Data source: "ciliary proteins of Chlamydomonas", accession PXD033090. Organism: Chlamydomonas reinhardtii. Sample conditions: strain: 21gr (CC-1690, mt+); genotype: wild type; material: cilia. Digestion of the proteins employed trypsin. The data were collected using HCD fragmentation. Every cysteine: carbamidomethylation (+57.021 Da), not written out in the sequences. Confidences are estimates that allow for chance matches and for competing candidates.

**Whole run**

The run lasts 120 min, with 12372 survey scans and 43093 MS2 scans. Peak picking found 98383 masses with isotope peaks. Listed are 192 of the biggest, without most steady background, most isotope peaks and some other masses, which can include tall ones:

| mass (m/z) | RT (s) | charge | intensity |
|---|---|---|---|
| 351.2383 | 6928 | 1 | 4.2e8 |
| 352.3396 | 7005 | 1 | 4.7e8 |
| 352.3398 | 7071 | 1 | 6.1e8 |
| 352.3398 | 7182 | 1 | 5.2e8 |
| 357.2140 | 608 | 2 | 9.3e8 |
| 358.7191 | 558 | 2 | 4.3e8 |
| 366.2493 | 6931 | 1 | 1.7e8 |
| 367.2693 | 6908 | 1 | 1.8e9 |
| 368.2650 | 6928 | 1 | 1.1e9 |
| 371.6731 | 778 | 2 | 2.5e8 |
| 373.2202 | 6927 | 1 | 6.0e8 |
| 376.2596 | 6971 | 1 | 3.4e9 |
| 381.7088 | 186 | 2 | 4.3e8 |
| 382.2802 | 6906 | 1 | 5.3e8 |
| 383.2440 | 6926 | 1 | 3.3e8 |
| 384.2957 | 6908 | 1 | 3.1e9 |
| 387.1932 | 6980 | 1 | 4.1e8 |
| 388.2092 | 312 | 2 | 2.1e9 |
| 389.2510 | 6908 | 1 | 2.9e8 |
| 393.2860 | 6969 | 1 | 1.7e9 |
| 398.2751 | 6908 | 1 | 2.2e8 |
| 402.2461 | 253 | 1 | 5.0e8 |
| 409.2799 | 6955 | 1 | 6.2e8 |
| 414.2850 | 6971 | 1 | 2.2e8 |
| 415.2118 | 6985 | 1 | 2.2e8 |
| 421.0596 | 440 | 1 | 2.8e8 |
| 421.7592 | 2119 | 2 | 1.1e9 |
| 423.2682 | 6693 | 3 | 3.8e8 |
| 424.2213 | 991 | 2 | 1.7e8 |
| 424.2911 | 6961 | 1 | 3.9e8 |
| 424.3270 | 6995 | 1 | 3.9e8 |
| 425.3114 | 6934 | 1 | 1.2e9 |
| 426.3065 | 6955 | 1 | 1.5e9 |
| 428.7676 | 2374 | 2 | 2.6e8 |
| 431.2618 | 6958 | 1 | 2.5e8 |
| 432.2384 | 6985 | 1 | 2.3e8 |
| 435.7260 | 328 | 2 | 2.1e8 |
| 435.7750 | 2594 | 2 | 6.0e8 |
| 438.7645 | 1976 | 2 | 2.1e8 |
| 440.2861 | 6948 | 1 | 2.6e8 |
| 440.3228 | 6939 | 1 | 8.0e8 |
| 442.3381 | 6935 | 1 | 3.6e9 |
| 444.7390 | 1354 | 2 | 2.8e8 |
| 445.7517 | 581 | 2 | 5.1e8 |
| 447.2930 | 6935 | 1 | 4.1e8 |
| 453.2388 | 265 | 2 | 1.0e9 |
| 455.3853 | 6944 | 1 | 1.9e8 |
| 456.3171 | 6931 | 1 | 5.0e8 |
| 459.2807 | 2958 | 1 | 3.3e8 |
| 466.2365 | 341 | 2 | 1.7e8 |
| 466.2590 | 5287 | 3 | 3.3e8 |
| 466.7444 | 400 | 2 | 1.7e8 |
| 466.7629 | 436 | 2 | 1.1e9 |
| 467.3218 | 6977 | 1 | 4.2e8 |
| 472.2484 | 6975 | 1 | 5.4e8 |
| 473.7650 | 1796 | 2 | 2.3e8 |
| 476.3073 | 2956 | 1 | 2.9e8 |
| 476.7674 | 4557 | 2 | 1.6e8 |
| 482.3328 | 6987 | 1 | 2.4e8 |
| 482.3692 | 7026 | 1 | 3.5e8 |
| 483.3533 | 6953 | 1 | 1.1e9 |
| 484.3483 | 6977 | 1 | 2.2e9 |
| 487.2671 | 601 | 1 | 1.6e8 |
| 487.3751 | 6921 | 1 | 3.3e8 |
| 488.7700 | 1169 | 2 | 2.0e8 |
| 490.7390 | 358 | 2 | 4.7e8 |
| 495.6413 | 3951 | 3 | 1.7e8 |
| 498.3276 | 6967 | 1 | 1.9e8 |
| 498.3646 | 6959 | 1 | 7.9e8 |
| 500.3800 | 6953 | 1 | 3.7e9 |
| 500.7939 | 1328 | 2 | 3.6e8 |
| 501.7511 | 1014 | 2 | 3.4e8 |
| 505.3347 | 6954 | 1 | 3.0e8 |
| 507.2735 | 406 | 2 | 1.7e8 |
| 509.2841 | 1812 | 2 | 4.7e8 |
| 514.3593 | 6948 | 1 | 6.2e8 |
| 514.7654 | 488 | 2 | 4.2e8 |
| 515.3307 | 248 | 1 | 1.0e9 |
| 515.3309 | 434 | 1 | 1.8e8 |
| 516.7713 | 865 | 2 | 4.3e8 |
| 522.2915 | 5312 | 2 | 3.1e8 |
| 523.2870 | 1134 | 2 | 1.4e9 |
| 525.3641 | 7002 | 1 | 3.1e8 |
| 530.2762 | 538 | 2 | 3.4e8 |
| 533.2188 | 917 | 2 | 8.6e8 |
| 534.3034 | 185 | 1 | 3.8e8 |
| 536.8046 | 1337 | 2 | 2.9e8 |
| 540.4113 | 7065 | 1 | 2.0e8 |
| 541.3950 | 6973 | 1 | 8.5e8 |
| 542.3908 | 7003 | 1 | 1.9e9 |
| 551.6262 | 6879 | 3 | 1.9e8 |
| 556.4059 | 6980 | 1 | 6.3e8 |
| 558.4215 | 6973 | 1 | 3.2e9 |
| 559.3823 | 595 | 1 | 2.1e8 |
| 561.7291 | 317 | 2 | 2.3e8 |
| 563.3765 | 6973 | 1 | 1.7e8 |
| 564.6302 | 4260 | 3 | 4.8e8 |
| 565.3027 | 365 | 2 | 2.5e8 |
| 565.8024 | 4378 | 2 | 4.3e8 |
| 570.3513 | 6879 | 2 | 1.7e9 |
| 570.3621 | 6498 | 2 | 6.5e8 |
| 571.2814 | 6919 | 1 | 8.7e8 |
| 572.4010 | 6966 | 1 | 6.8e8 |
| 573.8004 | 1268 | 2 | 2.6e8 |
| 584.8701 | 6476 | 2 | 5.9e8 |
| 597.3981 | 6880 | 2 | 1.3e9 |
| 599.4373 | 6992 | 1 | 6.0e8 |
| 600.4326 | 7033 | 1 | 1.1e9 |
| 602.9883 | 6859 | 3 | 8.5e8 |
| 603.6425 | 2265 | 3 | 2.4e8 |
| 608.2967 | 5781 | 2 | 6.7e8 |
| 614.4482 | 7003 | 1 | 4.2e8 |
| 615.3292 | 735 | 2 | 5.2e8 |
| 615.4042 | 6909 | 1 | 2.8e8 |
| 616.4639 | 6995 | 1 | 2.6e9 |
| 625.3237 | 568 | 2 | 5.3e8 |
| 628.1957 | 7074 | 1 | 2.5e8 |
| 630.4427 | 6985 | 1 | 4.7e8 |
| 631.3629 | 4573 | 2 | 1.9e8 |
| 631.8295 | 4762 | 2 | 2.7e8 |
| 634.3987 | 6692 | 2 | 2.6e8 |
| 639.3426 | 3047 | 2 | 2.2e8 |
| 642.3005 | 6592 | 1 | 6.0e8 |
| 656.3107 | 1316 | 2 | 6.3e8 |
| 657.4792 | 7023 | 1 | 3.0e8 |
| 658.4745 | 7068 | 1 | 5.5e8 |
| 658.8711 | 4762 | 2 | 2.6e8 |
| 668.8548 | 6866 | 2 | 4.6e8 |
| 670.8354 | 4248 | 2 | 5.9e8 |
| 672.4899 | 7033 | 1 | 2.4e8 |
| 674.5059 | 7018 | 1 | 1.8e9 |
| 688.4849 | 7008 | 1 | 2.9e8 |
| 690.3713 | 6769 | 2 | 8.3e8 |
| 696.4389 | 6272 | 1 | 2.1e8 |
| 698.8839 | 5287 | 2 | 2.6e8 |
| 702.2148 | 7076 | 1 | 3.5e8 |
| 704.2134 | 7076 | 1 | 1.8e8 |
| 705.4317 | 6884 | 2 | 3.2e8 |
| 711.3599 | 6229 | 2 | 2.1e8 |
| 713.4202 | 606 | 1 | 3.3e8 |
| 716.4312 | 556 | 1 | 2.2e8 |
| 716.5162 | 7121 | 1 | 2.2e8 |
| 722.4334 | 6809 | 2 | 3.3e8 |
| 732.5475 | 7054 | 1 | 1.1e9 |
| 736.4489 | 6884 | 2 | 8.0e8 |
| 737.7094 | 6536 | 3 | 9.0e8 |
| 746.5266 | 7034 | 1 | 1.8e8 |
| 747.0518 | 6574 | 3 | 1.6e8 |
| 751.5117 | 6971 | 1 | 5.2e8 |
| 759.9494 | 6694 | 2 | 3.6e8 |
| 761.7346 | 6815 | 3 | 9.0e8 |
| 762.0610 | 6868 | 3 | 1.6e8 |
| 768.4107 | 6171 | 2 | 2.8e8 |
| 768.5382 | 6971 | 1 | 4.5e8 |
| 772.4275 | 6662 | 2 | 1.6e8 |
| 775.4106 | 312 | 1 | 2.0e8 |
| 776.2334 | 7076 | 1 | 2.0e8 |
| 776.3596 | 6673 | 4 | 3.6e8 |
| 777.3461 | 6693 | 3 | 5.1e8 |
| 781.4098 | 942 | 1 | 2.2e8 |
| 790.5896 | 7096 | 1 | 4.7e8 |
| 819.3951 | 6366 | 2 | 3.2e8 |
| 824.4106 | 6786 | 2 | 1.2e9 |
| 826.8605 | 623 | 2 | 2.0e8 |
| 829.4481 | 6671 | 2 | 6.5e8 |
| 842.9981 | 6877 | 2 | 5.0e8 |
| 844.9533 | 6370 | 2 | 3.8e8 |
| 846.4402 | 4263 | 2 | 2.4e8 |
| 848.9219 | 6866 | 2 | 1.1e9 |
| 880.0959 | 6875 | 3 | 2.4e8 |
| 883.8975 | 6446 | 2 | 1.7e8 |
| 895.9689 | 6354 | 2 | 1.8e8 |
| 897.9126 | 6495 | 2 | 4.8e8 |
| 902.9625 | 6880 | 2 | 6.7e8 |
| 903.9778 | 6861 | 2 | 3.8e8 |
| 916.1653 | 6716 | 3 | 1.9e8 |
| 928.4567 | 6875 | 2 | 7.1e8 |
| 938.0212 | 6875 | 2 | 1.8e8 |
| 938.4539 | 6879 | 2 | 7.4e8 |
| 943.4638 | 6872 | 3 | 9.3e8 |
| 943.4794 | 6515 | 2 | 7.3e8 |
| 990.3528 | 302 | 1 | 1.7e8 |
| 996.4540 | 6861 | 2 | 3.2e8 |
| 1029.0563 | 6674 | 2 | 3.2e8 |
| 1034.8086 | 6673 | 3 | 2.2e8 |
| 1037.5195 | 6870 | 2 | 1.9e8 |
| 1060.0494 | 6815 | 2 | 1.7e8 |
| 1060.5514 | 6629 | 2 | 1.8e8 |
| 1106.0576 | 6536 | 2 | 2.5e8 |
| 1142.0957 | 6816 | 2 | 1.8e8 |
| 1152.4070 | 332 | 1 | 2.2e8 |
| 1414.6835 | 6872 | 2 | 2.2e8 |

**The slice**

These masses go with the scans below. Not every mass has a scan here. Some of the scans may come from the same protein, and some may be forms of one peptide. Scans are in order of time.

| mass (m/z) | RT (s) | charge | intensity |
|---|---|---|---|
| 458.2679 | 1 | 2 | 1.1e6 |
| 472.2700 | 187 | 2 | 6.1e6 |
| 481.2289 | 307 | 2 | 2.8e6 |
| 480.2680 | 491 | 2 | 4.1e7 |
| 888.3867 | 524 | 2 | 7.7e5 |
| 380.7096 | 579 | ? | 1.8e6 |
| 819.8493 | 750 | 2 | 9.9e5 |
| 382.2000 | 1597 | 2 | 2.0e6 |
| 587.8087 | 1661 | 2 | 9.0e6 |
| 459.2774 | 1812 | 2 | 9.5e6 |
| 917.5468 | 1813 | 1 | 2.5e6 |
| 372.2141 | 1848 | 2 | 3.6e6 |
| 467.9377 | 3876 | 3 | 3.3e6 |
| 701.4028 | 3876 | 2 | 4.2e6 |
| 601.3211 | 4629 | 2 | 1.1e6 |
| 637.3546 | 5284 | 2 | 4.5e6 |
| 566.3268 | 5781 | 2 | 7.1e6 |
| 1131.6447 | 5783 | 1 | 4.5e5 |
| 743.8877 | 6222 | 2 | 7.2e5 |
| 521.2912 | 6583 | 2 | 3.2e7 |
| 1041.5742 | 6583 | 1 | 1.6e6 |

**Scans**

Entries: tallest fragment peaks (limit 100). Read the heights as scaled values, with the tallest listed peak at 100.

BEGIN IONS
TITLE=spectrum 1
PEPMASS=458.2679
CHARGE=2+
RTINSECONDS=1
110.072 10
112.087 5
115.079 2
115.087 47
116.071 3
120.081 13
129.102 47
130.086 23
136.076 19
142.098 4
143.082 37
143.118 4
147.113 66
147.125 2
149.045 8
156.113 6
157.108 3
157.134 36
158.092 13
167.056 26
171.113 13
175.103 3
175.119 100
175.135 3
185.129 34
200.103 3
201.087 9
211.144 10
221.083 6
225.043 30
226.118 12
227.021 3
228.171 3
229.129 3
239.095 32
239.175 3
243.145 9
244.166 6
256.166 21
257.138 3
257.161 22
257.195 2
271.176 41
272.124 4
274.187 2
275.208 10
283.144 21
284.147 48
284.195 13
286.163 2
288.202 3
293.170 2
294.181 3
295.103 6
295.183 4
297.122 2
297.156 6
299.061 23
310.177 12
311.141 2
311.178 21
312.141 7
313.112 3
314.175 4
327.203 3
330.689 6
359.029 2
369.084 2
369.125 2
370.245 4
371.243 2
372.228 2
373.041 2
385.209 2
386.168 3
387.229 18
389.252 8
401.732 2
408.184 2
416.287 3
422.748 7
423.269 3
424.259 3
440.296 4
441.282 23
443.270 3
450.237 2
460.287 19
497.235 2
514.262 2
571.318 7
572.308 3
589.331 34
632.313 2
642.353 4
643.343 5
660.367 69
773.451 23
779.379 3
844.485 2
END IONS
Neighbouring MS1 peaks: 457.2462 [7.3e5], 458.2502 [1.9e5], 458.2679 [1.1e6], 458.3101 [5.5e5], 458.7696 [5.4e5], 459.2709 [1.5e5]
Annotated peaks: 147.113 y1 | 275.208 y2 | 389.252 y3 | 460.287 y4 | 589.331 y5 | 660.367 y6 | 330.689 y6++ | 773.451 y7 | 387.229 y7++ | 844.485 y8 | 422.748 y8++ | 143.082 b2 | 256.166 b3 | 327.203 b4 | 129.102 y1-H2O | 130.086 y1-NH3 | 257.195 y2-H2O | 371.243 y3-H2O | 372.228 y3-NH3 | 571.318 y5-H2O | 572.308 y5-NH3 | 286.163 y5-H2O++ | 642.353 y6-H2O | 643.343 y6-NH3 | 115.087 a2 | 228.171 a3 | 272.124 int. AEA | 385.209 int. ALAE | 386.168 int. AEAN
Peptide call: AALAEANKK (confident)

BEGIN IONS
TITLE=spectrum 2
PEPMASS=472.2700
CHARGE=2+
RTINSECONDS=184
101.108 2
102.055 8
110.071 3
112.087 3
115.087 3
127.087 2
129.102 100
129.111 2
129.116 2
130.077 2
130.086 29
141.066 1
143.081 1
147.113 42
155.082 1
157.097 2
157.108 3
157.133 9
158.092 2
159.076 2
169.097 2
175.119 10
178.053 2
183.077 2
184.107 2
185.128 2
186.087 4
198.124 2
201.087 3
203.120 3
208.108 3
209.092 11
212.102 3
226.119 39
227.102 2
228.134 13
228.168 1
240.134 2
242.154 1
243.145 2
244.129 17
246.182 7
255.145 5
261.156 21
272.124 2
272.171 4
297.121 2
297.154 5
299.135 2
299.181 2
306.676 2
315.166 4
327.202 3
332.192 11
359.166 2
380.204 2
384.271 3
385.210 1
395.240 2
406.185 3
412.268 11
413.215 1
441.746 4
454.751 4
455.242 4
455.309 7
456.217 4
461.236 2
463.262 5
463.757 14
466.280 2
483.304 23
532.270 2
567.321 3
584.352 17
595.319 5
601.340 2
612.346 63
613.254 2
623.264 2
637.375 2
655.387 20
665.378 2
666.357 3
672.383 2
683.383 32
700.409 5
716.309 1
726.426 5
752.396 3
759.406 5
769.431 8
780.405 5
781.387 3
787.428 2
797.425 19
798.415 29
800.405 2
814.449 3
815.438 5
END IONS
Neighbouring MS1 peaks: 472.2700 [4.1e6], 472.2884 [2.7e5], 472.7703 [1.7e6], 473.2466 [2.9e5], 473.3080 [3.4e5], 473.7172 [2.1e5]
Annotated peaks: 147.113 y1 | 261.156 y2 | 332.192 y3 | 461.236 y4 | 532.270 y5 | 787.428 y8 | 299.181 b3 | 412.268 b4 | 483.304 b5 | 242.154 b5++ | 612.346 b6 | 306.676 b6++ | 683.383 b7 | 797.425 b8 | 129.102 y1-H2O | 130.086 y1-NH3 | 243.145 y2-H2O | 244.129 y2-NH3 | 315.166 y3-NH3 | 385.210 y8-H2O++ | 395.240 b4-NH3 | 198.124 b4-NH3++ | 466.280 b5-NH3 | 595.319 b6-NH3 | 665.378 b7-H2O | 666.357 b7-NH3 | 780.405 b8-NH3 | 129.111 a1 | 384.271 a4 | 455.309 a5 | 584.352 a6 | 655.387 a7 | 769.431 a8 | 463.262 p-H2O++ | 463.757 p-NH3++ | 115.087 int. AA-CO | 143.081 int. AA | 157.133 int. AL-CO | 158.092 int. AN-CO | 183.077 int. AE-H2O | 185.128 int. AL | 186.087 int. AN | 201.087 int. AE | 272.124 int. AEA | 327.202 int. AALA | 101.108 K immonium | 102.055 E immonium | 112.087 R-NH3 immonium
Peptide call: RAALAEANK (confident)

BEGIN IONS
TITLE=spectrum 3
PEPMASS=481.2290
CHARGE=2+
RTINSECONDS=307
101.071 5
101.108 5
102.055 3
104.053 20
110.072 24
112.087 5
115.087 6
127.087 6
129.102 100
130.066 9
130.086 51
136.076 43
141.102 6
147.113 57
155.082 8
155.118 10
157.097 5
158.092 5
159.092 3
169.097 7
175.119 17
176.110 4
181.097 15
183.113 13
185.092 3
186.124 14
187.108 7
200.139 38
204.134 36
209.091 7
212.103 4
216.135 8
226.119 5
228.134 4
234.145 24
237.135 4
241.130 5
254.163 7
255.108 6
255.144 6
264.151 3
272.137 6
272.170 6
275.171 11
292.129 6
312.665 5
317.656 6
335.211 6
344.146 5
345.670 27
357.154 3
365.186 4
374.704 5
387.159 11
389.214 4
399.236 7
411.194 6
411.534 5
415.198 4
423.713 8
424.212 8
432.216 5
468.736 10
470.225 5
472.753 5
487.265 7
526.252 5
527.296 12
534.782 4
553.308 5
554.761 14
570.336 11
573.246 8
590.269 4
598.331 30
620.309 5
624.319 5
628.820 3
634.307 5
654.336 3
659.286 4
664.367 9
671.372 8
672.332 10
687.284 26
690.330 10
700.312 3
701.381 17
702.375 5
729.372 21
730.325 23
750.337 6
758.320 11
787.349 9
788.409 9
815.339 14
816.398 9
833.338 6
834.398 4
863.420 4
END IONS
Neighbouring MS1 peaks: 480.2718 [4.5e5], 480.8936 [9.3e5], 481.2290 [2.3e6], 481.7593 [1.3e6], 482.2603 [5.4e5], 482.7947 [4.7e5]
Annotated peaks: 147.113 y1 | 204.134 y2 | 275.171 y3 | 389.214 y4 | 690.330 y6 | 345.670 y6++ | 423.713 y7++ | 272.137 b2 | 387.159 b3 | 573.246 b4 | 687.284 b5 | 344.146 b5++ | 758.320 b6 | 815.339 b7 | 129.102 y1-H2O | 130.086 y1-NH3 | 186.124 y2-H2O | 187.108 y2-NH3 | 415.198 y7-NH3++ | 255.108 b2-NH3 | 659.286 a5 | 730.325 a6 | 787.349 a7 | 101.108 K immonium | 112.087 R-NH3 immonium | 159.092 W immonium | 424.212 y7++ 13C
Peptide call: DRDWNAGK (confident)

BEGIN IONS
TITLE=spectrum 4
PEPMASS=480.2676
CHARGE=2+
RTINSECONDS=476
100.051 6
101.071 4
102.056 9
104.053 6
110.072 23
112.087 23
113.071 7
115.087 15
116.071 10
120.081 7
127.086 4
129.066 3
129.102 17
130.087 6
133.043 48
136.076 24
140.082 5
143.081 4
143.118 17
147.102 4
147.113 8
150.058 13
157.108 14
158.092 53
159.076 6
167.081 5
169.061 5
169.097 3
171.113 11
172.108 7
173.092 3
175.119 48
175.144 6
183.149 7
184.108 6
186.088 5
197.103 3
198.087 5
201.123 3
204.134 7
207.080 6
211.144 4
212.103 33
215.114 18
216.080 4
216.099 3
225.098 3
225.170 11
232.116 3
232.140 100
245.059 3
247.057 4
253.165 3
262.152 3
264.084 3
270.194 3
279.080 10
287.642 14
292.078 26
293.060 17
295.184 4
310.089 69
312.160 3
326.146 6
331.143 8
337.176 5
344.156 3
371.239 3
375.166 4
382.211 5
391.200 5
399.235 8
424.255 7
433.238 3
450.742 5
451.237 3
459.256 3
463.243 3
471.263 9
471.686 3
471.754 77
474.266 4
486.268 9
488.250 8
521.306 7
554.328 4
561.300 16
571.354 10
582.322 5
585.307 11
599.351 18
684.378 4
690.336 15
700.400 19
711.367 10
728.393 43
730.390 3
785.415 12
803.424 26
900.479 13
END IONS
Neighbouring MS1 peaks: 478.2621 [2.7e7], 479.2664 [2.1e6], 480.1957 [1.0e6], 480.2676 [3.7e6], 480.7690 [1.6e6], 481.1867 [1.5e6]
Annotated peaks: 175.119 y1 | 232.140 y2 | 474.266 y4 | 561.300 y5 | 690.336 y6 | 803.424 y7 | 270.194 b2 | 399.235 b3 | 486.268 b4 | 599.351 b5 | 728.393 b6 | 785.415 b7 | 157.108 y1-H2O | 158.092 y1-NH3 | 215.114 y2-NH3 | 344.156 y3-NH3 | 253.165 b2-NH3 | 382.211 b3-NH3 | 582.322 b5-NH3 | 711.367 b6-NH3 | 371.239 a3 | 571.354 a5 | 700.400 a6 | 471.263 p-H2O++ | 471.754 p-NH3++ | 201.123 int. SL | 102.056 E immonium | 112.087 R-NH3 immonium
Peptide call: RLESLEGR (confident)

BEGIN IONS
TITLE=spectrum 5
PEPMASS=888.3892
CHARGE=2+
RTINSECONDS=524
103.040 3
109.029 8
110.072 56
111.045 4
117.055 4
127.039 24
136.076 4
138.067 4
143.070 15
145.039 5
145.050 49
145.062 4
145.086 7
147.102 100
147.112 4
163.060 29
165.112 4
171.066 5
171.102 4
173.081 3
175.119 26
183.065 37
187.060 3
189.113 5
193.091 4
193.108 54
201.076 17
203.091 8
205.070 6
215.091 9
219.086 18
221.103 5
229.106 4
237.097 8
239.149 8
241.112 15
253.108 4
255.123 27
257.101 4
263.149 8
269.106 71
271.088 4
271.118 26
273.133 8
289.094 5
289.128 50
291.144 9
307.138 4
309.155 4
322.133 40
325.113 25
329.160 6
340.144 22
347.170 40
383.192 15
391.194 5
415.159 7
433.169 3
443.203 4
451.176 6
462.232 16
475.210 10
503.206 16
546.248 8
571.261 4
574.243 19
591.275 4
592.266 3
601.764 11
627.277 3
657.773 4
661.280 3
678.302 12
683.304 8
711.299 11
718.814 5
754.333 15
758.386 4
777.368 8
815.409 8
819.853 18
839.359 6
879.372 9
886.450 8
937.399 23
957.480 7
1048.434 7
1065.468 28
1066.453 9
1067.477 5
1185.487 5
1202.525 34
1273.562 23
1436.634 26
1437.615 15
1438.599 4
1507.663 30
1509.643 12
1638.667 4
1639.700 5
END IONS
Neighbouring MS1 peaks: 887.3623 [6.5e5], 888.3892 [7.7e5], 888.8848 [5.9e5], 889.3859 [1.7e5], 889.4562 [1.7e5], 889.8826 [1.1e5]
Annotated peaks: 175.119 y1 | 391.194 y3 | 462.232 y4 | 591.275 y5 | 678.302 y6 | 777.368 y7 | 937.399 y8 | 1065.468 y9 | 1202.525 y10 | 601.764 y10++ | 1273.562 y11 | 1436.634 y12 | 718.814 y12++ | 1507.663 y13 | 754.333 y13++ | 819.853 y14++ | 269.106 b2 | 340.144 b3 | 503.206 b4 | 574.243 b5 | 711.299 b6 | 839.359 b7 | 1185.487 b10 | 657.773 b11++ | 661.280 y6-NH3 | 1048.434 y9-NH3 | 322.133 b3-H2O | 241.112 a2 | 475.210 a4 | 546.248 a5 | 683.304 a6 | 879.372 p-H2O++ | 289.094 int. QC | 443.203 int. AYAH | 110.072 H immonium | 136.076 Y immonium
Peptide call: HMAYAHQCVSEASER (confident)

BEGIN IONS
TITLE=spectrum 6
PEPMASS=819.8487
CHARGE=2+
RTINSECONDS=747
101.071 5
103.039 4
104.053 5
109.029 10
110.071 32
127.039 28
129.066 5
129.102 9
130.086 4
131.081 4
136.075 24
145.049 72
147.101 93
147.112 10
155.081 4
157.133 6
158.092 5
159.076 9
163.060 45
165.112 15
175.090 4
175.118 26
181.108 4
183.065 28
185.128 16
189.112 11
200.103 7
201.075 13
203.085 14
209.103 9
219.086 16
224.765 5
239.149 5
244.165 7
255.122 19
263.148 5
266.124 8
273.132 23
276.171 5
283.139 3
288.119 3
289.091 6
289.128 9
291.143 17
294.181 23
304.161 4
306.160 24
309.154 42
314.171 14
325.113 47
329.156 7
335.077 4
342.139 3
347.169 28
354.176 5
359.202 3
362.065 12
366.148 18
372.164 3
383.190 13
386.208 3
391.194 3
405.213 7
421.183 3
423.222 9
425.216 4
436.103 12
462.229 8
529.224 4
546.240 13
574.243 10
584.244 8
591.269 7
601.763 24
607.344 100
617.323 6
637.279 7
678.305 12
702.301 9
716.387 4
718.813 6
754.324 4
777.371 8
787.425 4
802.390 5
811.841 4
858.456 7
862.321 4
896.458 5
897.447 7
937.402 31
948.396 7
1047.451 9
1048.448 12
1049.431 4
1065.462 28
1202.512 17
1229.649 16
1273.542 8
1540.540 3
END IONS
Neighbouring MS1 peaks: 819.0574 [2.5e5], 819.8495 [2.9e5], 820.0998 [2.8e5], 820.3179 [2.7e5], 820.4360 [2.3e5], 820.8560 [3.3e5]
Against scan 5, this peptide measures about 137.08 Da lighter. Recurring here: that scan's y7, y8, y9, y10, y10++, y11, y12++ and y13++.
Annotated peaks: 175.118 y1 | 304.161 y2 | 391.194 y3 | 462.229 y4 | 591.269 y5 | 678.305 y6 | 777.371 y7 | 937.402 y8 | 1065.462 y9 | 1202.512 y10 | 601.763 y10++ | 1273.542 y11 | 637.279 y11++ | 718.813 y12++ | 754.324 y13++ | 203.085 b2 | 366.148 b3 | 574.243 b5 | 702.301 b6 | 862.321 b7 | 158.092 y1-NH3 | 1047.451 y9-H2O | 175.090 a2 | 288.119 int. SEA | 372.164 int. YAH | 101.071 Q immonium | 104.053 M immonium | 110.071 H immonium | 136.075 Y immonium | 1048.448 y9-H2O 13C
Peptide call: MAYAHQCVSEASER (probable)

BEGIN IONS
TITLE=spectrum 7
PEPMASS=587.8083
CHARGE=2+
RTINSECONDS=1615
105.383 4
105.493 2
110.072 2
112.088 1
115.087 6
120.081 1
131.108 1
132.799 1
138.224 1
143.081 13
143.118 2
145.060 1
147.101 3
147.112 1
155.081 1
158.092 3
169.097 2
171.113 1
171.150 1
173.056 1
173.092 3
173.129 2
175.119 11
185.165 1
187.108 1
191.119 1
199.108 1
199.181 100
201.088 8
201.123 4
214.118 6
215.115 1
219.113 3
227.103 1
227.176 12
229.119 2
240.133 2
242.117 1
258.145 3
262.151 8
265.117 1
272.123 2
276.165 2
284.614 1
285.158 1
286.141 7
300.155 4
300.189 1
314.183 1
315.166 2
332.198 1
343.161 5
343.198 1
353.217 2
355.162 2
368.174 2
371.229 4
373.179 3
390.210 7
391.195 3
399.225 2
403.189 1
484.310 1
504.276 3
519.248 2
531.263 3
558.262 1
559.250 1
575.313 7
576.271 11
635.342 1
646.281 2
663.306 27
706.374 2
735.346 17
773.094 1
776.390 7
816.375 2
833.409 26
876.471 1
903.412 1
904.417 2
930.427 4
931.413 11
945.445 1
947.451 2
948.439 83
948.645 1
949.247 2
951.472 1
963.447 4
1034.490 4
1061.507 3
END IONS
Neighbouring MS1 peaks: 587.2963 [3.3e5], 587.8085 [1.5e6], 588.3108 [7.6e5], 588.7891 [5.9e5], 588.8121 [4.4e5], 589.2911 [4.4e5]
Annotated peaks: 175.119 y1 | 276.165 y2 | 390.210 y3 | 519.248 y4 | 576.271 y5 | 663.306 y6 | 776.390 y7 | 833.409 y8 | 948.439 y9 | 1061.507 y10 | 531.263 y10++ | 227.176 b2 | 399.225 b4 | 158.092 y1-NH3 | 373.179 y3-NH3 | 558.262 y5-H2O | 559.250 y5-NH3 | 646.281 y6-NH3 | 816.375 y8-NH3 | 930.427 y9-H2O | 931.413 y9-NH3 | 199.181 a2 | 371.229 a4 | 143.118 int. GL-CO | 145.060 int. SG | 171.113 int. GL | 173.056 int. N[Deamidated]G | 173.129 int. LS-CO | 201.123 int. LS | 229.119 int. IN[Deamidated] | 240.133 int. GLS-H2O | 258.145 int. GLS | 286.141 int. IN[Deamidated]G | 315.166 int. GLSG | 112.088 R-NH3 immonium
Peptide call: LIN[Deamidated]GLSGENTR (confident)

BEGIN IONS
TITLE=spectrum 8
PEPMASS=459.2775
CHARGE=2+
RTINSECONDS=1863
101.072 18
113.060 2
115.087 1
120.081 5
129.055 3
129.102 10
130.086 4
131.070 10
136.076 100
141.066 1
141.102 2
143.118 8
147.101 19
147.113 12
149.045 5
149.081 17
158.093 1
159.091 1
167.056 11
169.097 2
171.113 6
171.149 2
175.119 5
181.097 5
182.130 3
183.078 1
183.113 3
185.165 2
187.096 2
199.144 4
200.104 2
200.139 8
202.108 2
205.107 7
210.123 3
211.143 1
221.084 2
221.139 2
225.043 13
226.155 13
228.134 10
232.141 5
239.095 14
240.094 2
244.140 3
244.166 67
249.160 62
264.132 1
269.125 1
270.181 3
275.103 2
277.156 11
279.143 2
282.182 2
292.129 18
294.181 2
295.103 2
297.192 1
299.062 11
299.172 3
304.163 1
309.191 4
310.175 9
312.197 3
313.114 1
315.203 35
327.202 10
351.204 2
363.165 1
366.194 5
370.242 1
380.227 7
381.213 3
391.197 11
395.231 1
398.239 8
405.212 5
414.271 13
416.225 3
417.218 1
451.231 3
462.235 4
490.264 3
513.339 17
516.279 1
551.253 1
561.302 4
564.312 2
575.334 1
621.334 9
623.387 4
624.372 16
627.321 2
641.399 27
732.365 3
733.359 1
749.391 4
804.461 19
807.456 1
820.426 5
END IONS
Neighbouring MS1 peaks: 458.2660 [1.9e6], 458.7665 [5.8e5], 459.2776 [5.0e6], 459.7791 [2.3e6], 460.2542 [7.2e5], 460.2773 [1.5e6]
Annotated peaks: 147.113 y1 | 244.166 y2 | 315.203 y3 | 414.271 y4 | 513.339 y5 | 641.399 y6 | 804.461 y7 | 277.156 b2 | 405.212 b3 | 129.102 y1-H2O | 130.086 y1-NH3 | 226.155 y2-H2O | 297.192 y3-H2O | 624.372 y6-NH3 | 249.160 a2 | 141.102 int. AP-CO | 143.118 int. VA-CO | 169.097 int. AP | 171.113 int. VA | 171.149 int. VV-CO | 199.144 int. VV | 200.139 int. QV-CO | 228.134 int. QV | 264.132 int. YQ-CO | 270.181 int. VVA | 292.129 int. YQ | 327.202 int. QVV | 391.197 int. YQV | 398.239 int. QVVA | 490.264 int. YQVV | 101.072 Q immonium | 136.076 Y immonium
Peptide call: IYQVVAPK (confident)

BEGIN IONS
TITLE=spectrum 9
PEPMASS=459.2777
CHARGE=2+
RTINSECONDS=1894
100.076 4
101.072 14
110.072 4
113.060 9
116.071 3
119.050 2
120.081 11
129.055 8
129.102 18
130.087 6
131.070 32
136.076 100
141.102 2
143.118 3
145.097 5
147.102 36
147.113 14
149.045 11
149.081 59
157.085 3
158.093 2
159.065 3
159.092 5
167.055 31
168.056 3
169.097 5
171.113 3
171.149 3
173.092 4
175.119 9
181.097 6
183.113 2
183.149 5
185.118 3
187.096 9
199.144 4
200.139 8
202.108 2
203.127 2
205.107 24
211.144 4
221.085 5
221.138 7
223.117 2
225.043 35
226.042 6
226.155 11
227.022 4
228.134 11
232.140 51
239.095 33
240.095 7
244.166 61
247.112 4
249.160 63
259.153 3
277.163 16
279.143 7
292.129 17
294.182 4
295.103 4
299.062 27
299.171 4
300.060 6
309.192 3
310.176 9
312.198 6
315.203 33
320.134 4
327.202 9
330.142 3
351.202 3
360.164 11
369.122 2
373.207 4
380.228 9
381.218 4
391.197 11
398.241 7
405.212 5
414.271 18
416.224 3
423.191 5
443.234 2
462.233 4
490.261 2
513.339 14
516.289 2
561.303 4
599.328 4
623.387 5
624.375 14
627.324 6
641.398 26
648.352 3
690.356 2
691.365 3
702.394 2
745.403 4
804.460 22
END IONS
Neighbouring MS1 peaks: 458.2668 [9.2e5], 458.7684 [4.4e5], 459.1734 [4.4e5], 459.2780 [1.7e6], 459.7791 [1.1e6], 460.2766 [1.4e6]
Same precursor as scan 8. Shared peaks include scan 8's b3, y1, y2, y3, y4, y5, y6 and y7.
Annotated peaks: 147.113 y1 | 244.166 y2 | 315.203 y3 | 414.271 y4 | 513.339 y5 | 641.398 y6 | 804.460 y7 | 405.212 b3 | 129.102 y1-H2O | 130.087 y1-NH3 | 226.155 y2-H2O | 624.375 y6-NH3 | 249.160 a2 | 327.202 int. QVV | 391.197 int. YQV | 398.241 int. QVVA | 101.072 Q immonium | 136.076 Y immonium
Peptide call: IYQVVAPK (confident)

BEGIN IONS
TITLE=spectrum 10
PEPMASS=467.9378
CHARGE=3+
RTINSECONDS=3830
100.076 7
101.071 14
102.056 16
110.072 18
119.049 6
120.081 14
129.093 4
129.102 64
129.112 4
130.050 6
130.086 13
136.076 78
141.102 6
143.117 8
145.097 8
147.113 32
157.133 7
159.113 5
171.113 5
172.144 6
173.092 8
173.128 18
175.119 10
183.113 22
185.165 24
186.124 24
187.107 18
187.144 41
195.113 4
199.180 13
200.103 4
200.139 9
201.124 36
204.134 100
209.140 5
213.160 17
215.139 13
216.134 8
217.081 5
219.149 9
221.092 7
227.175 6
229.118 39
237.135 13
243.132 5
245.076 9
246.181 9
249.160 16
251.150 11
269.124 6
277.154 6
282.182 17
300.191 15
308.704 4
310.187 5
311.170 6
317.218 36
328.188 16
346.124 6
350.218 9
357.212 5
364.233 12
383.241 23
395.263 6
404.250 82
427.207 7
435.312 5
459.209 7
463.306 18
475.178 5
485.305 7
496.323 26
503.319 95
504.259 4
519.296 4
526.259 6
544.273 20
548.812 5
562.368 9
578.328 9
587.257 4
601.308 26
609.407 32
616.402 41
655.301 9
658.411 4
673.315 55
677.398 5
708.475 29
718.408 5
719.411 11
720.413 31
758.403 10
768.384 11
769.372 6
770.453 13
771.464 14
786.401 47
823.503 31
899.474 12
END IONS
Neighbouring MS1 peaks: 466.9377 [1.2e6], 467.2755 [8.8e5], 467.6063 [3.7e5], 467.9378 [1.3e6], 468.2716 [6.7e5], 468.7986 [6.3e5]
Annotated peaks: 147.113 y1 | 204.134 y2 | 317.218 y3 | 159.113 y3++ | 404.250 y4 | 503.319 y5 | 616.402 y6 | 308.704 y6++ | 200.139 b2 | 544.273 b5 | 673.315 b6 | 786.401 b7 | 899.474 b8 | 129.102 y1-H2O | 130.086 y1-NH3 | 186.124 y2-H2O | 187.107 y2-NH3 | 300.191 y3-NH3 | 485.305 y5-H2O | 183.113 b2-NH3 | 310.187 b3-H2O | 311.170 b3-NH3 | 526.259 b5-H2O | 655.301 b6-H2O | 768.384 b7-H2O | 769.372 b7-NH3 | 172.144 a2 | 758.403 a7 | 346.124 int. TDE | 357.212 int. VSIG | 459.209 int. TDEL | 101.071 Q immonium | 102.056 E immonium
Peptide call: KAQTDELIVSIGK (confident)
Probably mixed in: LDVLLHVK, charge 2, m/z 468.80; its peaks: 229.118 b2 | 246.181 y2 | 328.188 b3 | 383.241 y3 | 496.323 y4 | 609.407 y5 | 708.475 y6 | 823.503 y7

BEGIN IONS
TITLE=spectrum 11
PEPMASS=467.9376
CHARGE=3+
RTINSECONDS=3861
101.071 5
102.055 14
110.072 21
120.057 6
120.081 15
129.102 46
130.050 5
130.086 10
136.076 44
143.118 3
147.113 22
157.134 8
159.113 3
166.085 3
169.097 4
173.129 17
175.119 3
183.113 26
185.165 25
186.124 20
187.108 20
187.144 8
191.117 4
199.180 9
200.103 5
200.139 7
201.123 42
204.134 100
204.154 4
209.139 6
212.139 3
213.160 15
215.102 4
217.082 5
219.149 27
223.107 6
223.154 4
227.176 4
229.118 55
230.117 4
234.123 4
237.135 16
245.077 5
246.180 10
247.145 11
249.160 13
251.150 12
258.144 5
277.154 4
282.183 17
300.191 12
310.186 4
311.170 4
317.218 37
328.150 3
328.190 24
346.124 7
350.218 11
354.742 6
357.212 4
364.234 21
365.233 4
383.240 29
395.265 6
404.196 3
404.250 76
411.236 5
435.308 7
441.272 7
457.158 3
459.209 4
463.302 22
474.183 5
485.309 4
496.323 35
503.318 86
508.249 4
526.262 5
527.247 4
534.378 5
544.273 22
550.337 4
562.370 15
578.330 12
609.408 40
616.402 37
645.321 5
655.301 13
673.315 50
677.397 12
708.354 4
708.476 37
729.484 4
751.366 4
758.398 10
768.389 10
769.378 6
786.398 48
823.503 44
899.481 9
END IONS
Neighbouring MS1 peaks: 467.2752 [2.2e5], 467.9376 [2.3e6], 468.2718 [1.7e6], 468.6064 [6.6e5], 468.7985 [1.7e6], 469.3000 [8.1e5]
The same precursor as scan 10. Shared peaks include scan 10's b8, y1, y2, y3, y3++, y4, y5 and y6.
Annotated peaks: 147.113 y1 | 204.134 y2 | 317.218 y3 | 159.113 y3++ | 404.250 y4 | 503.318 y5 | 616.402 y6 | 729.484 y7 | 200.139 b2 | 544.273 b5 | 673.315 b6 | 786.398 b7 | 899.481 b8 | 129.102 y1-H2O | 130.086 y1-NH3 | 186.124 y2-H2O | 187.108 y2-NH3 | 300.191 y3-NH3 | 485.309 y5-H2O | 183.113 b2-NH3 | 310.186 b3-H2O | 311.170 b3-NH3 | 411.236 b4-H2O | 526.262 b5-H2O | 527.247 b5-NH3 | 655.301 b6-H2O | 768.389 b7-H2O | 769.378 b7-NH3 | 645.321 a6 | 173.129 int. SI-CO | 185.165 int. IV-CO | 199.180 int. LI-CO | 200.103 int. AQ | 201.123 int. SI | 213.160 int. IV | 217.082 int. TD | 227.176 int. LI | 245.077 int. DE | 258.144 int. SIG | 346.124 int. TDE | 357.212 int. VSIG | 459.209 int. TDEL | 474.183 int. QTDE | 101.071 Q immonium | 102.055 E immonium
Peptide call: KAQTDELIVSIGK (confident)
Probably mixed in: LDVLLHVK, charge 2, m/z 468.80; its peaks: 229.118 b2 | 246.180 y2 | 383.240 y3 | 441.272 b4 | 496.323 y4 | 609.408 y5 | 708.476 y6 | 823.503 y7

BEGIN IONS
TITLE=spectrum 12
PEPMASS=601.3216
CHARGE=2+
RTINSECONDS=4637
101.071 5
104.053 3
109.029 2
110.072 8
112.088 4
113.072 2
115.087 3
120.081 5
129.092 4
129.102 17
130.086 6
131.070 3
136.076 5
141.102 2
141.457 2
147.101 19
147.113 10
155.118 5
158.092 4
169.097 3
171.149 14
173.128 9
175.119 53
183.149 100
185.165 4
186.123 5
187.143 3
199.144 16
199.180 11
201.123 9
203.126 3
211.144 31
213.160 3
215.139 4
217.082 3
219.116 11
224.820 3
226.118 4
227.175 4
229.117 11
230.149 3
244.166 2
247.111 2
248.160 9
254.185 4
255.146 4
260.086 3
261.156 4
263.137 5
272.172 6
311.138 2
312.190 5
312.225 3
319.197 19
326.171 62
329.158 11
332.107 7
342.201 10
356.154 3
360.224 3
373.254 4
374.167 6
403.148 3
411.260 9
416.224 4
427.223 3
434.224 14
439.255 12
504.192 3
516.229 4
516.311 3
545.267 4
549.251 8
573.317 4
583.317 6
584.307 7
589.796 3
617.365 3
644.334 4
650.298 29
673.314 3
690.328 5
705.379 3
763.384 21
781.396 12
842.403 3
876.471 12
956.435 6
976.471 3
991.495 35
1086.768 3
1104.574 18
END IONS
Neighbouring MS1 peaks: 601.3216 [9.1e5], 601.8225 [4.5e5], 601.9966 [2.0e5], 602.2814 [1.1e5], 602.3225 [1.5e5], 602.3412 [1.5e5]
Annotated peaks: 147.113 y1 | 248.160 y2 | 319.197 y3 | 434.224 y4 | 549.251 y5 | 650.298 y6 | 763.384 y7 | 876.471 y8 | 991.495 y9 | 1104.574 y10 | 211.144 b2 | 326.171 b3 | 439.255 b4 | 129.102 y1-H2O | 130.086 y1-NH3 | 230.149 y2-H2O | 183.149 a2 | 411.260 a4 | 187.143 int. LT-CO | 199.180 int. LL-CO | 201.123 int. LD-CO | 215.139 int. LT | 217.082 int. TD | 227.175 int. LL | 229.117 int. LD | 332.107 int. TDD | 342.201 int. LDL | 403.148 int. TDDA
Peptide call: PLDLLTDDATK (confident)

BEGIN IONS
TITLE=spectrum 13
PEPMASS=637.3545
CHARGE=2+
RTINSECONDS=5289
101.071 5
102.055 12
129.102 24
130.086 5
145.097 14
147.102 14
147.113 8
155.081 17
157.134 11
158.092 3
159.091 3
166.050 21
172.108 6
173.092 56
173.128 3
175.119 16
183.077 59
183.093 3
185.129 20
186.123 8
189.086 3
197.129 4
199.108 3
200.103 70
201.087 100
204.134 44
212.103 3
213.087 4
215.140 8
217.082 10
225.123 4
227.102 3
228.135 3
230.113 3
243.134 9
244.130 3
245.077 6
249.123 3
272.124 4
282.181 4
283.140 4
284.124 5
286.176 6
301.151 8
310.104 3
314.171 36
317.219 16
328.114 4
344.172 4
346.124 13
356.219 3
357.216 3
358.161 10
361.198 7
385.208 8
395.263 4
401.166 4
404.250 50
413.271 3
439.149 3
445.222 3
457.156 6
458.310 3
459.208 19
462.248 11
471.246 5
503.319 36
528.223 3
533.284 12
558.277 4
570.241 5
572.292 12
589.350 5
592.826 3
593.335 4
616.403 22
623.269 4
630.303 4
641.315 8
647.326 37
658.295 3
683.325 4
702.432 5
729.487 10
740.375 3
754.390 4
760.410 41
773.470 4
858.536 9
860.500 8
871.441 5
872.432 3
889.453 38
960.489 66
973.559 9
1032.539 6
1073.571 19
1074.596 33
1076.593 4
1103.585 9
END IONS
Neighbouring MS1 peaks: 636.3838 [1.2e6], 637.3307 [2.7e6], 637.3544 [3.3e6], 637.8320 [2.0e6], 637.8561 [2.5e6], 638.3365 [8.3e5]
Against scan 11, this peptide measures about 128.10 Da lighter. Recurring here: scan 11's y1, y2, y3, y4, y5, y6 and y7.
Annotated peaks: 147.113 y1 | 204.134 y2 | 317.219 y3 | 404.250 y4 | 503.319 y5 | 616.403 y6 | 729.487 y7 | 858.536 y8 | 973.559 y9 | 1074.596 y10 | 200.103 b2 | 301.151 b3 | 129.102 y1-H2O | 130.086 y1-NH3 | 186.123 y2-H2O | 592.826 y11-H2O++ | 183.077 b2-NH3 | 283.140 b3-H2O | 284.124 b3-NH3 | 172.108 a2 | 328.114 int. TDE-H2O | 346.124 int. TDE | 356.219 int. ELI | 357.216 int. VSIG | 358.161 int. DEL | 459.208 int. TDEL | 471.246 int. DELI | 101.071 Q immonium | 102.055 E immonium
Peptide call: AQTDELIVSIGK (confident)
Probably mixed in: AEIAELNATWR, charge 2, m/z 637.33; its peaks: 175.119 y1 | 201.087 b2 | 314.171 b3 | 361.198 y2 | 385.208 b4 | 462.248 y3 | 533.284 y4 | 647.326 y5 | 760.410 y6 | 889.453 y7 | 960.489 y8 | 1073.571 y9

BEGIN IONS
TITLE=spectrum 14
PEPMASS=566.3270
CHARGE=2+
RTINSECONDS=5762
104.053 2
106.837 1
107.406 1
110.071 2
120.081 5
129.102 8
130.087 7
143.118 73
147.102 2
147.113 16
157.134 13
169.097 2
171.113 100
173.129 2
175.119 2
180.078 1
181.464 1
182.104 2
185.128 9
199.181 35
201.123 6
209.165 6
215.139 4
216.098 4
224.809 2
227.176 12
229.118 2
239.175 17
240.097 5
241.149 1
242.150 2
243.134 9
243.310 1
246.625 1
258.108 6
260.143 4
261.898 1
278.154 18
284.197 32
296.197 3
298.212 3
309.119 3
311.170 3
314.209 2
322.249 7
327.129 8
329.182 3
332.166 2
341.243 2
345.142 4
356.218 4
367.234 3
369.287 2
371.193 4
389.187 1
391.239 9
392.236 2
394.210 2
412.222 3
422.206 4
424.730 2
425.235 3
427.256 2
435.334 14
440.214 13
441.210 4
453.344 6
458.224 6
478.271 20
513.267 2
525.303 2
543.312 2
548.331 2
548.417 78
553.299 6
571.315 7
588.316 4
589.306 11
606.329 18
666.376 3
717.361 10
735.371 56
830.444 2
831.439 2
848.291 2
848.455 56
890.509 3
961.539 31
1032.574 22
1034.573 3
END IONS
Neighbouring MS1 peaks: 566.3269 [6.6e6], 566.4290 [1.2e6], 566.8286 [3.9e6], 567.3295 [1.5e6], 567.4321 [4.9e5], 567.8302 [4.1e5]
Annotated peaks: 147.113 y1 | 278.154 y2 | 391.239 y3 | 478.271 y4 | 606.329 y5 | 735.371 y6 | 848.455 y7 | 424.730 y7++ | 961.539 y8 | 1032.574 y9 | 171.113 b2 | 284.197 b3 | 129.102 y1-H2O | 130.087 y1-NH3 | 260.143 y2-H2O | 588.316 y5-H2O | 589.306 y5-NH3 | 717.361 y6-H2O | 830.444 y7-H2O | 143.118 a2 | 157.134 int. AL-CO | 173.129 int. SL-CO | 185.128 int. AL | 199.181 int. LL-CO | 201.123 int. SL | 215.139 int. LE-CO | 216.098 int. QS | 227.176 int. LL | 240.097 int. EQ-H2O | 243.134 int. LE | 258.108 int. EQ | 298.212 int. ALL | 311.170 int. QSL-H2O | 327.129 int. EQS-H2O | 329.182 int. QSL | 332.166 int. SLM | 345.142 int. EQS | 356.218 int. LLE | 371.193 int. LEQ | 427.256 int. ALLE | 458.224 int. LEQS | 104.053 M immonium
Peptide call: VALLEQSLMK (confident)

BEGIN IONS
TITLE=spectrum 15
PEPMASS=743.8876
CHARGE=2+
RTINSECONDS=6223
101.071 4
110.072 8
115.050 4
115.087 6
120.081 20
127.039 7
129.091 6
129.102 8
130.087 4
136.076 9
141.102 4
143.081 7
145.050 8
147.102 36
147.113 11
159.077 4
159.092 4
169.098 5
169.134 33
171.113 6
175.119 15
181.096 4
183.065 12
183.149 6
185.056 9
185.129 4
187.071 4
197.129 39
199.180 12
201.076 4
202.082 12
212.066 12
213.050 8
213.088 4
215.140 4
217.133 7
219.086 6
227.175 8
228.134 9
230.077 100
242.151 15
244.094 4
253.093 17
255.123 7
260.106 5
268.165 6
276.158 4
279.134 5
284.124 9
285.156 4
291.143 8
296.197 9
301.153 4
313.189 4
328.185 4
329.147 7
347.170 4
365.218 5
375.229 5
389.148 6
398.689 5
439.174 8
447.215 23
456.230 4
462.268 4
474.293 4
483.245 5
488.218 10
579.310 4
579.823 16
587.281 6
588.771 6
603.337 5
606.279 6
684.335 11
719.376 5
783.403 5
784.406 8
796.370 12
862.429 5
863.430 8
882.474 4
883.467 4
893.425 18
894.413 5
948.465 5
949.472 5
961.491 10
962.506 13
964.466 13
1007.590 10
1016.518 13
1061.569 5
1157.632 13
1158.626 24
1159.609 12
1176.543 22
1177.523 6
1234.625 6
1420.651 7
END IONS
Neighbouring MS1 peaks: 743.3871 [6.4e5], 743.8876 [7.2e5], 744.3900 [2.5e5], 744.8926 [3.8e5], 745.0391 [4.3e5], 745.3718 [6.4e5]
Annotated peaks: 147.113 y1 | 276.158 y2 | 375.229 y3 | 474.293 y4 | 603.337 y5 | 862.429 y7 | 961.491 y8 | 1157.632 y10 | 579.310 y10++ | 230.077 b2 | 329.147 b3 | 129.102 y1-H2O | 130.087 y1-NH3 | 212.066 b2-H2O | 213.050 b2-NH3 | 202.082 a2 | 301.153 a3 | 296.197 int. VPV | 328.185 int. VEV | 389.148 int. CVE | 456.230 int. PVVC | 488.218 int. VCVE | 684.335 int. PVVCVE | 863.430 y7 13C | 1158.626 y10 13C
Peptide call: DNVPVVCVEVVEK picked at isotope +1 (confident)

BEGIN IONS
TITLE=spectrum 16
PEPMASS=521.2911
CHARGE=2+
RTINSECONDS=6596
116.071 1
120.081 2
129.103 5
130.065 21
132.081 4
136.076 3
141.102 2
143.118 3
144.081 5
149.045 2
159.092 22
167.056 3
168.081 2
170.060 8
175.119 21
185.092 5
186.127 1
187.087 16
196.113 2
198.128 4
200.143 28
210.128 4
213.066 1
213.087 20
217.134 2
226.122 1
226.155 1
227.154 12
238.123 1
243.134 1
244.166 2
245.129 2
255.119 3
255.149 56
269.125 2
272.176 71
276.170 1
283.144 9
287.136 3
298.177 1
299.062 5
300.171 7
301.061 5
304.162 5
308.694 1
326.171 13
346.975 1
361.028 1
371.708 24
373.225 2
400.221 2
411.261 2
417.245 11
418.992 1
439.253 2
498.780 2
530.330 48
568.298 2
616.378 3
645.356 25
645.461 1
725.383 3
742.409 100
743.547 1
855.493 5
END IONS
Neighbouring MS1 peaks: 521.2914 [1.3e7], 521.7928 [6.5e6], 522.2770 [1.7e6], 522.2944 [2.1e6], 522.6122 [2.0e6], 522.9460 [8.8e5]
Annotated peaks: 175.119 y1 | 304.162 y2 | 417.245 y3 | 530.330 y4 | 645.356 y5 | 742.409 y6 | 371.708 y6++ | 855.493 y7 | 300.171 b2 | 287.136 y2-NH3 | 400.221 y3-NH3 | 725.383 y6-NH3 | 272.176 a2 | 185.092 int. PD-CO | 213.087 int. PD | 243.134 int. IE | 326.171 int. LPD | 439.253 int. LPDI | 568.298 int. PDIIE | 159.092 W immonium
Peptide call: WLPDIIER (confident)

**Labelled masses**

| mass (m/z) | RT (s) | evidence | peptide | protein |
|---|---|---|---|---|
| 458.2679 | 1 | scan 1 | AALAEANKK | ODA4 |
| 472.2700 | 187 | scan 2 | RAALAEANK | ODA4 |
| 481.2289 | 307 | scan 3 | DRDWNAGK | ODA4 |
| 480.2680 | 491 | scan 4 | RLESLEGR | ODA4 |
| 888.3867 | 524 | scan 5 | HMAYAHQCVSEASER | ODA4 |
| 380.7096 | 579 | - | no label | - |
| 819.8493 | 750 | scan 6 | MAYAHQCVSEASER | ODA4 |
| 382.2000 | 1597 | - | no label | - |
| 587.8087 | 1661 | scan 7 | LIN[Deamidated]GLSGENTR | ODA4 |
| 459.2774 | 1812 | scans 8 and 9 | IYQVVAPK | ODA4 |
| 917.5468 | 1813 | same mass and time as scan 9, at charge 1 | IYQVVAPK | ODA4 |
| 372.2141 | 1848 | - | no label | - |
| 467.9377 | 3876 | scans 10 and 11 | KAQTDELIVSIGK | ODA4 |
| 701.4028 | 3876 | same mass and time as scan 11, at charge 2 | KAQTDELIVSIGK | ODA4 |
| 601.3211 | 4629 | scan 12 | PLDLLTDDATK | ODA4 |
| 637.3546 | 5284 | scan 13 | AQTDELIVSIGK | ODA4 |
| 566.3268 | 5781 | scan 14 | VALLEQSLMK | ODA4 |
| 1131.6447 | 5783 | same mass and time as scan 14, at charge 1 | VALLEQSLMK | ODA4 |
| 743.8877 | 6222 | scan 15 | DNVPVVCVEVVEK picked at isotope +1 | ODA4 |
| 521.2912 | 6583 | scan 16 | WLPDIIER | ODA4 |
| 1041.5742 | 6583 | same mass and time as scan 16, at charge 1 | WLPDIIER | ODA4 |

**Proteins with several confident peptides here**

- Scans 1, 2, 3, 4, 5, 6, 7, 8, 9, 10, 11, 12, 13, 14, 15 and 16: 14 peptides of Dynein beta chain, flagellar outer arm (ODA4, Q39565). These scans cover residues 3068-3082, 3155-3167, 3258-3265, 3284-3296, 3332-3349, 3371-3380, 3405-3415, 3422-3429, 3460-3467 and 3477-3487 of its 4568 residues.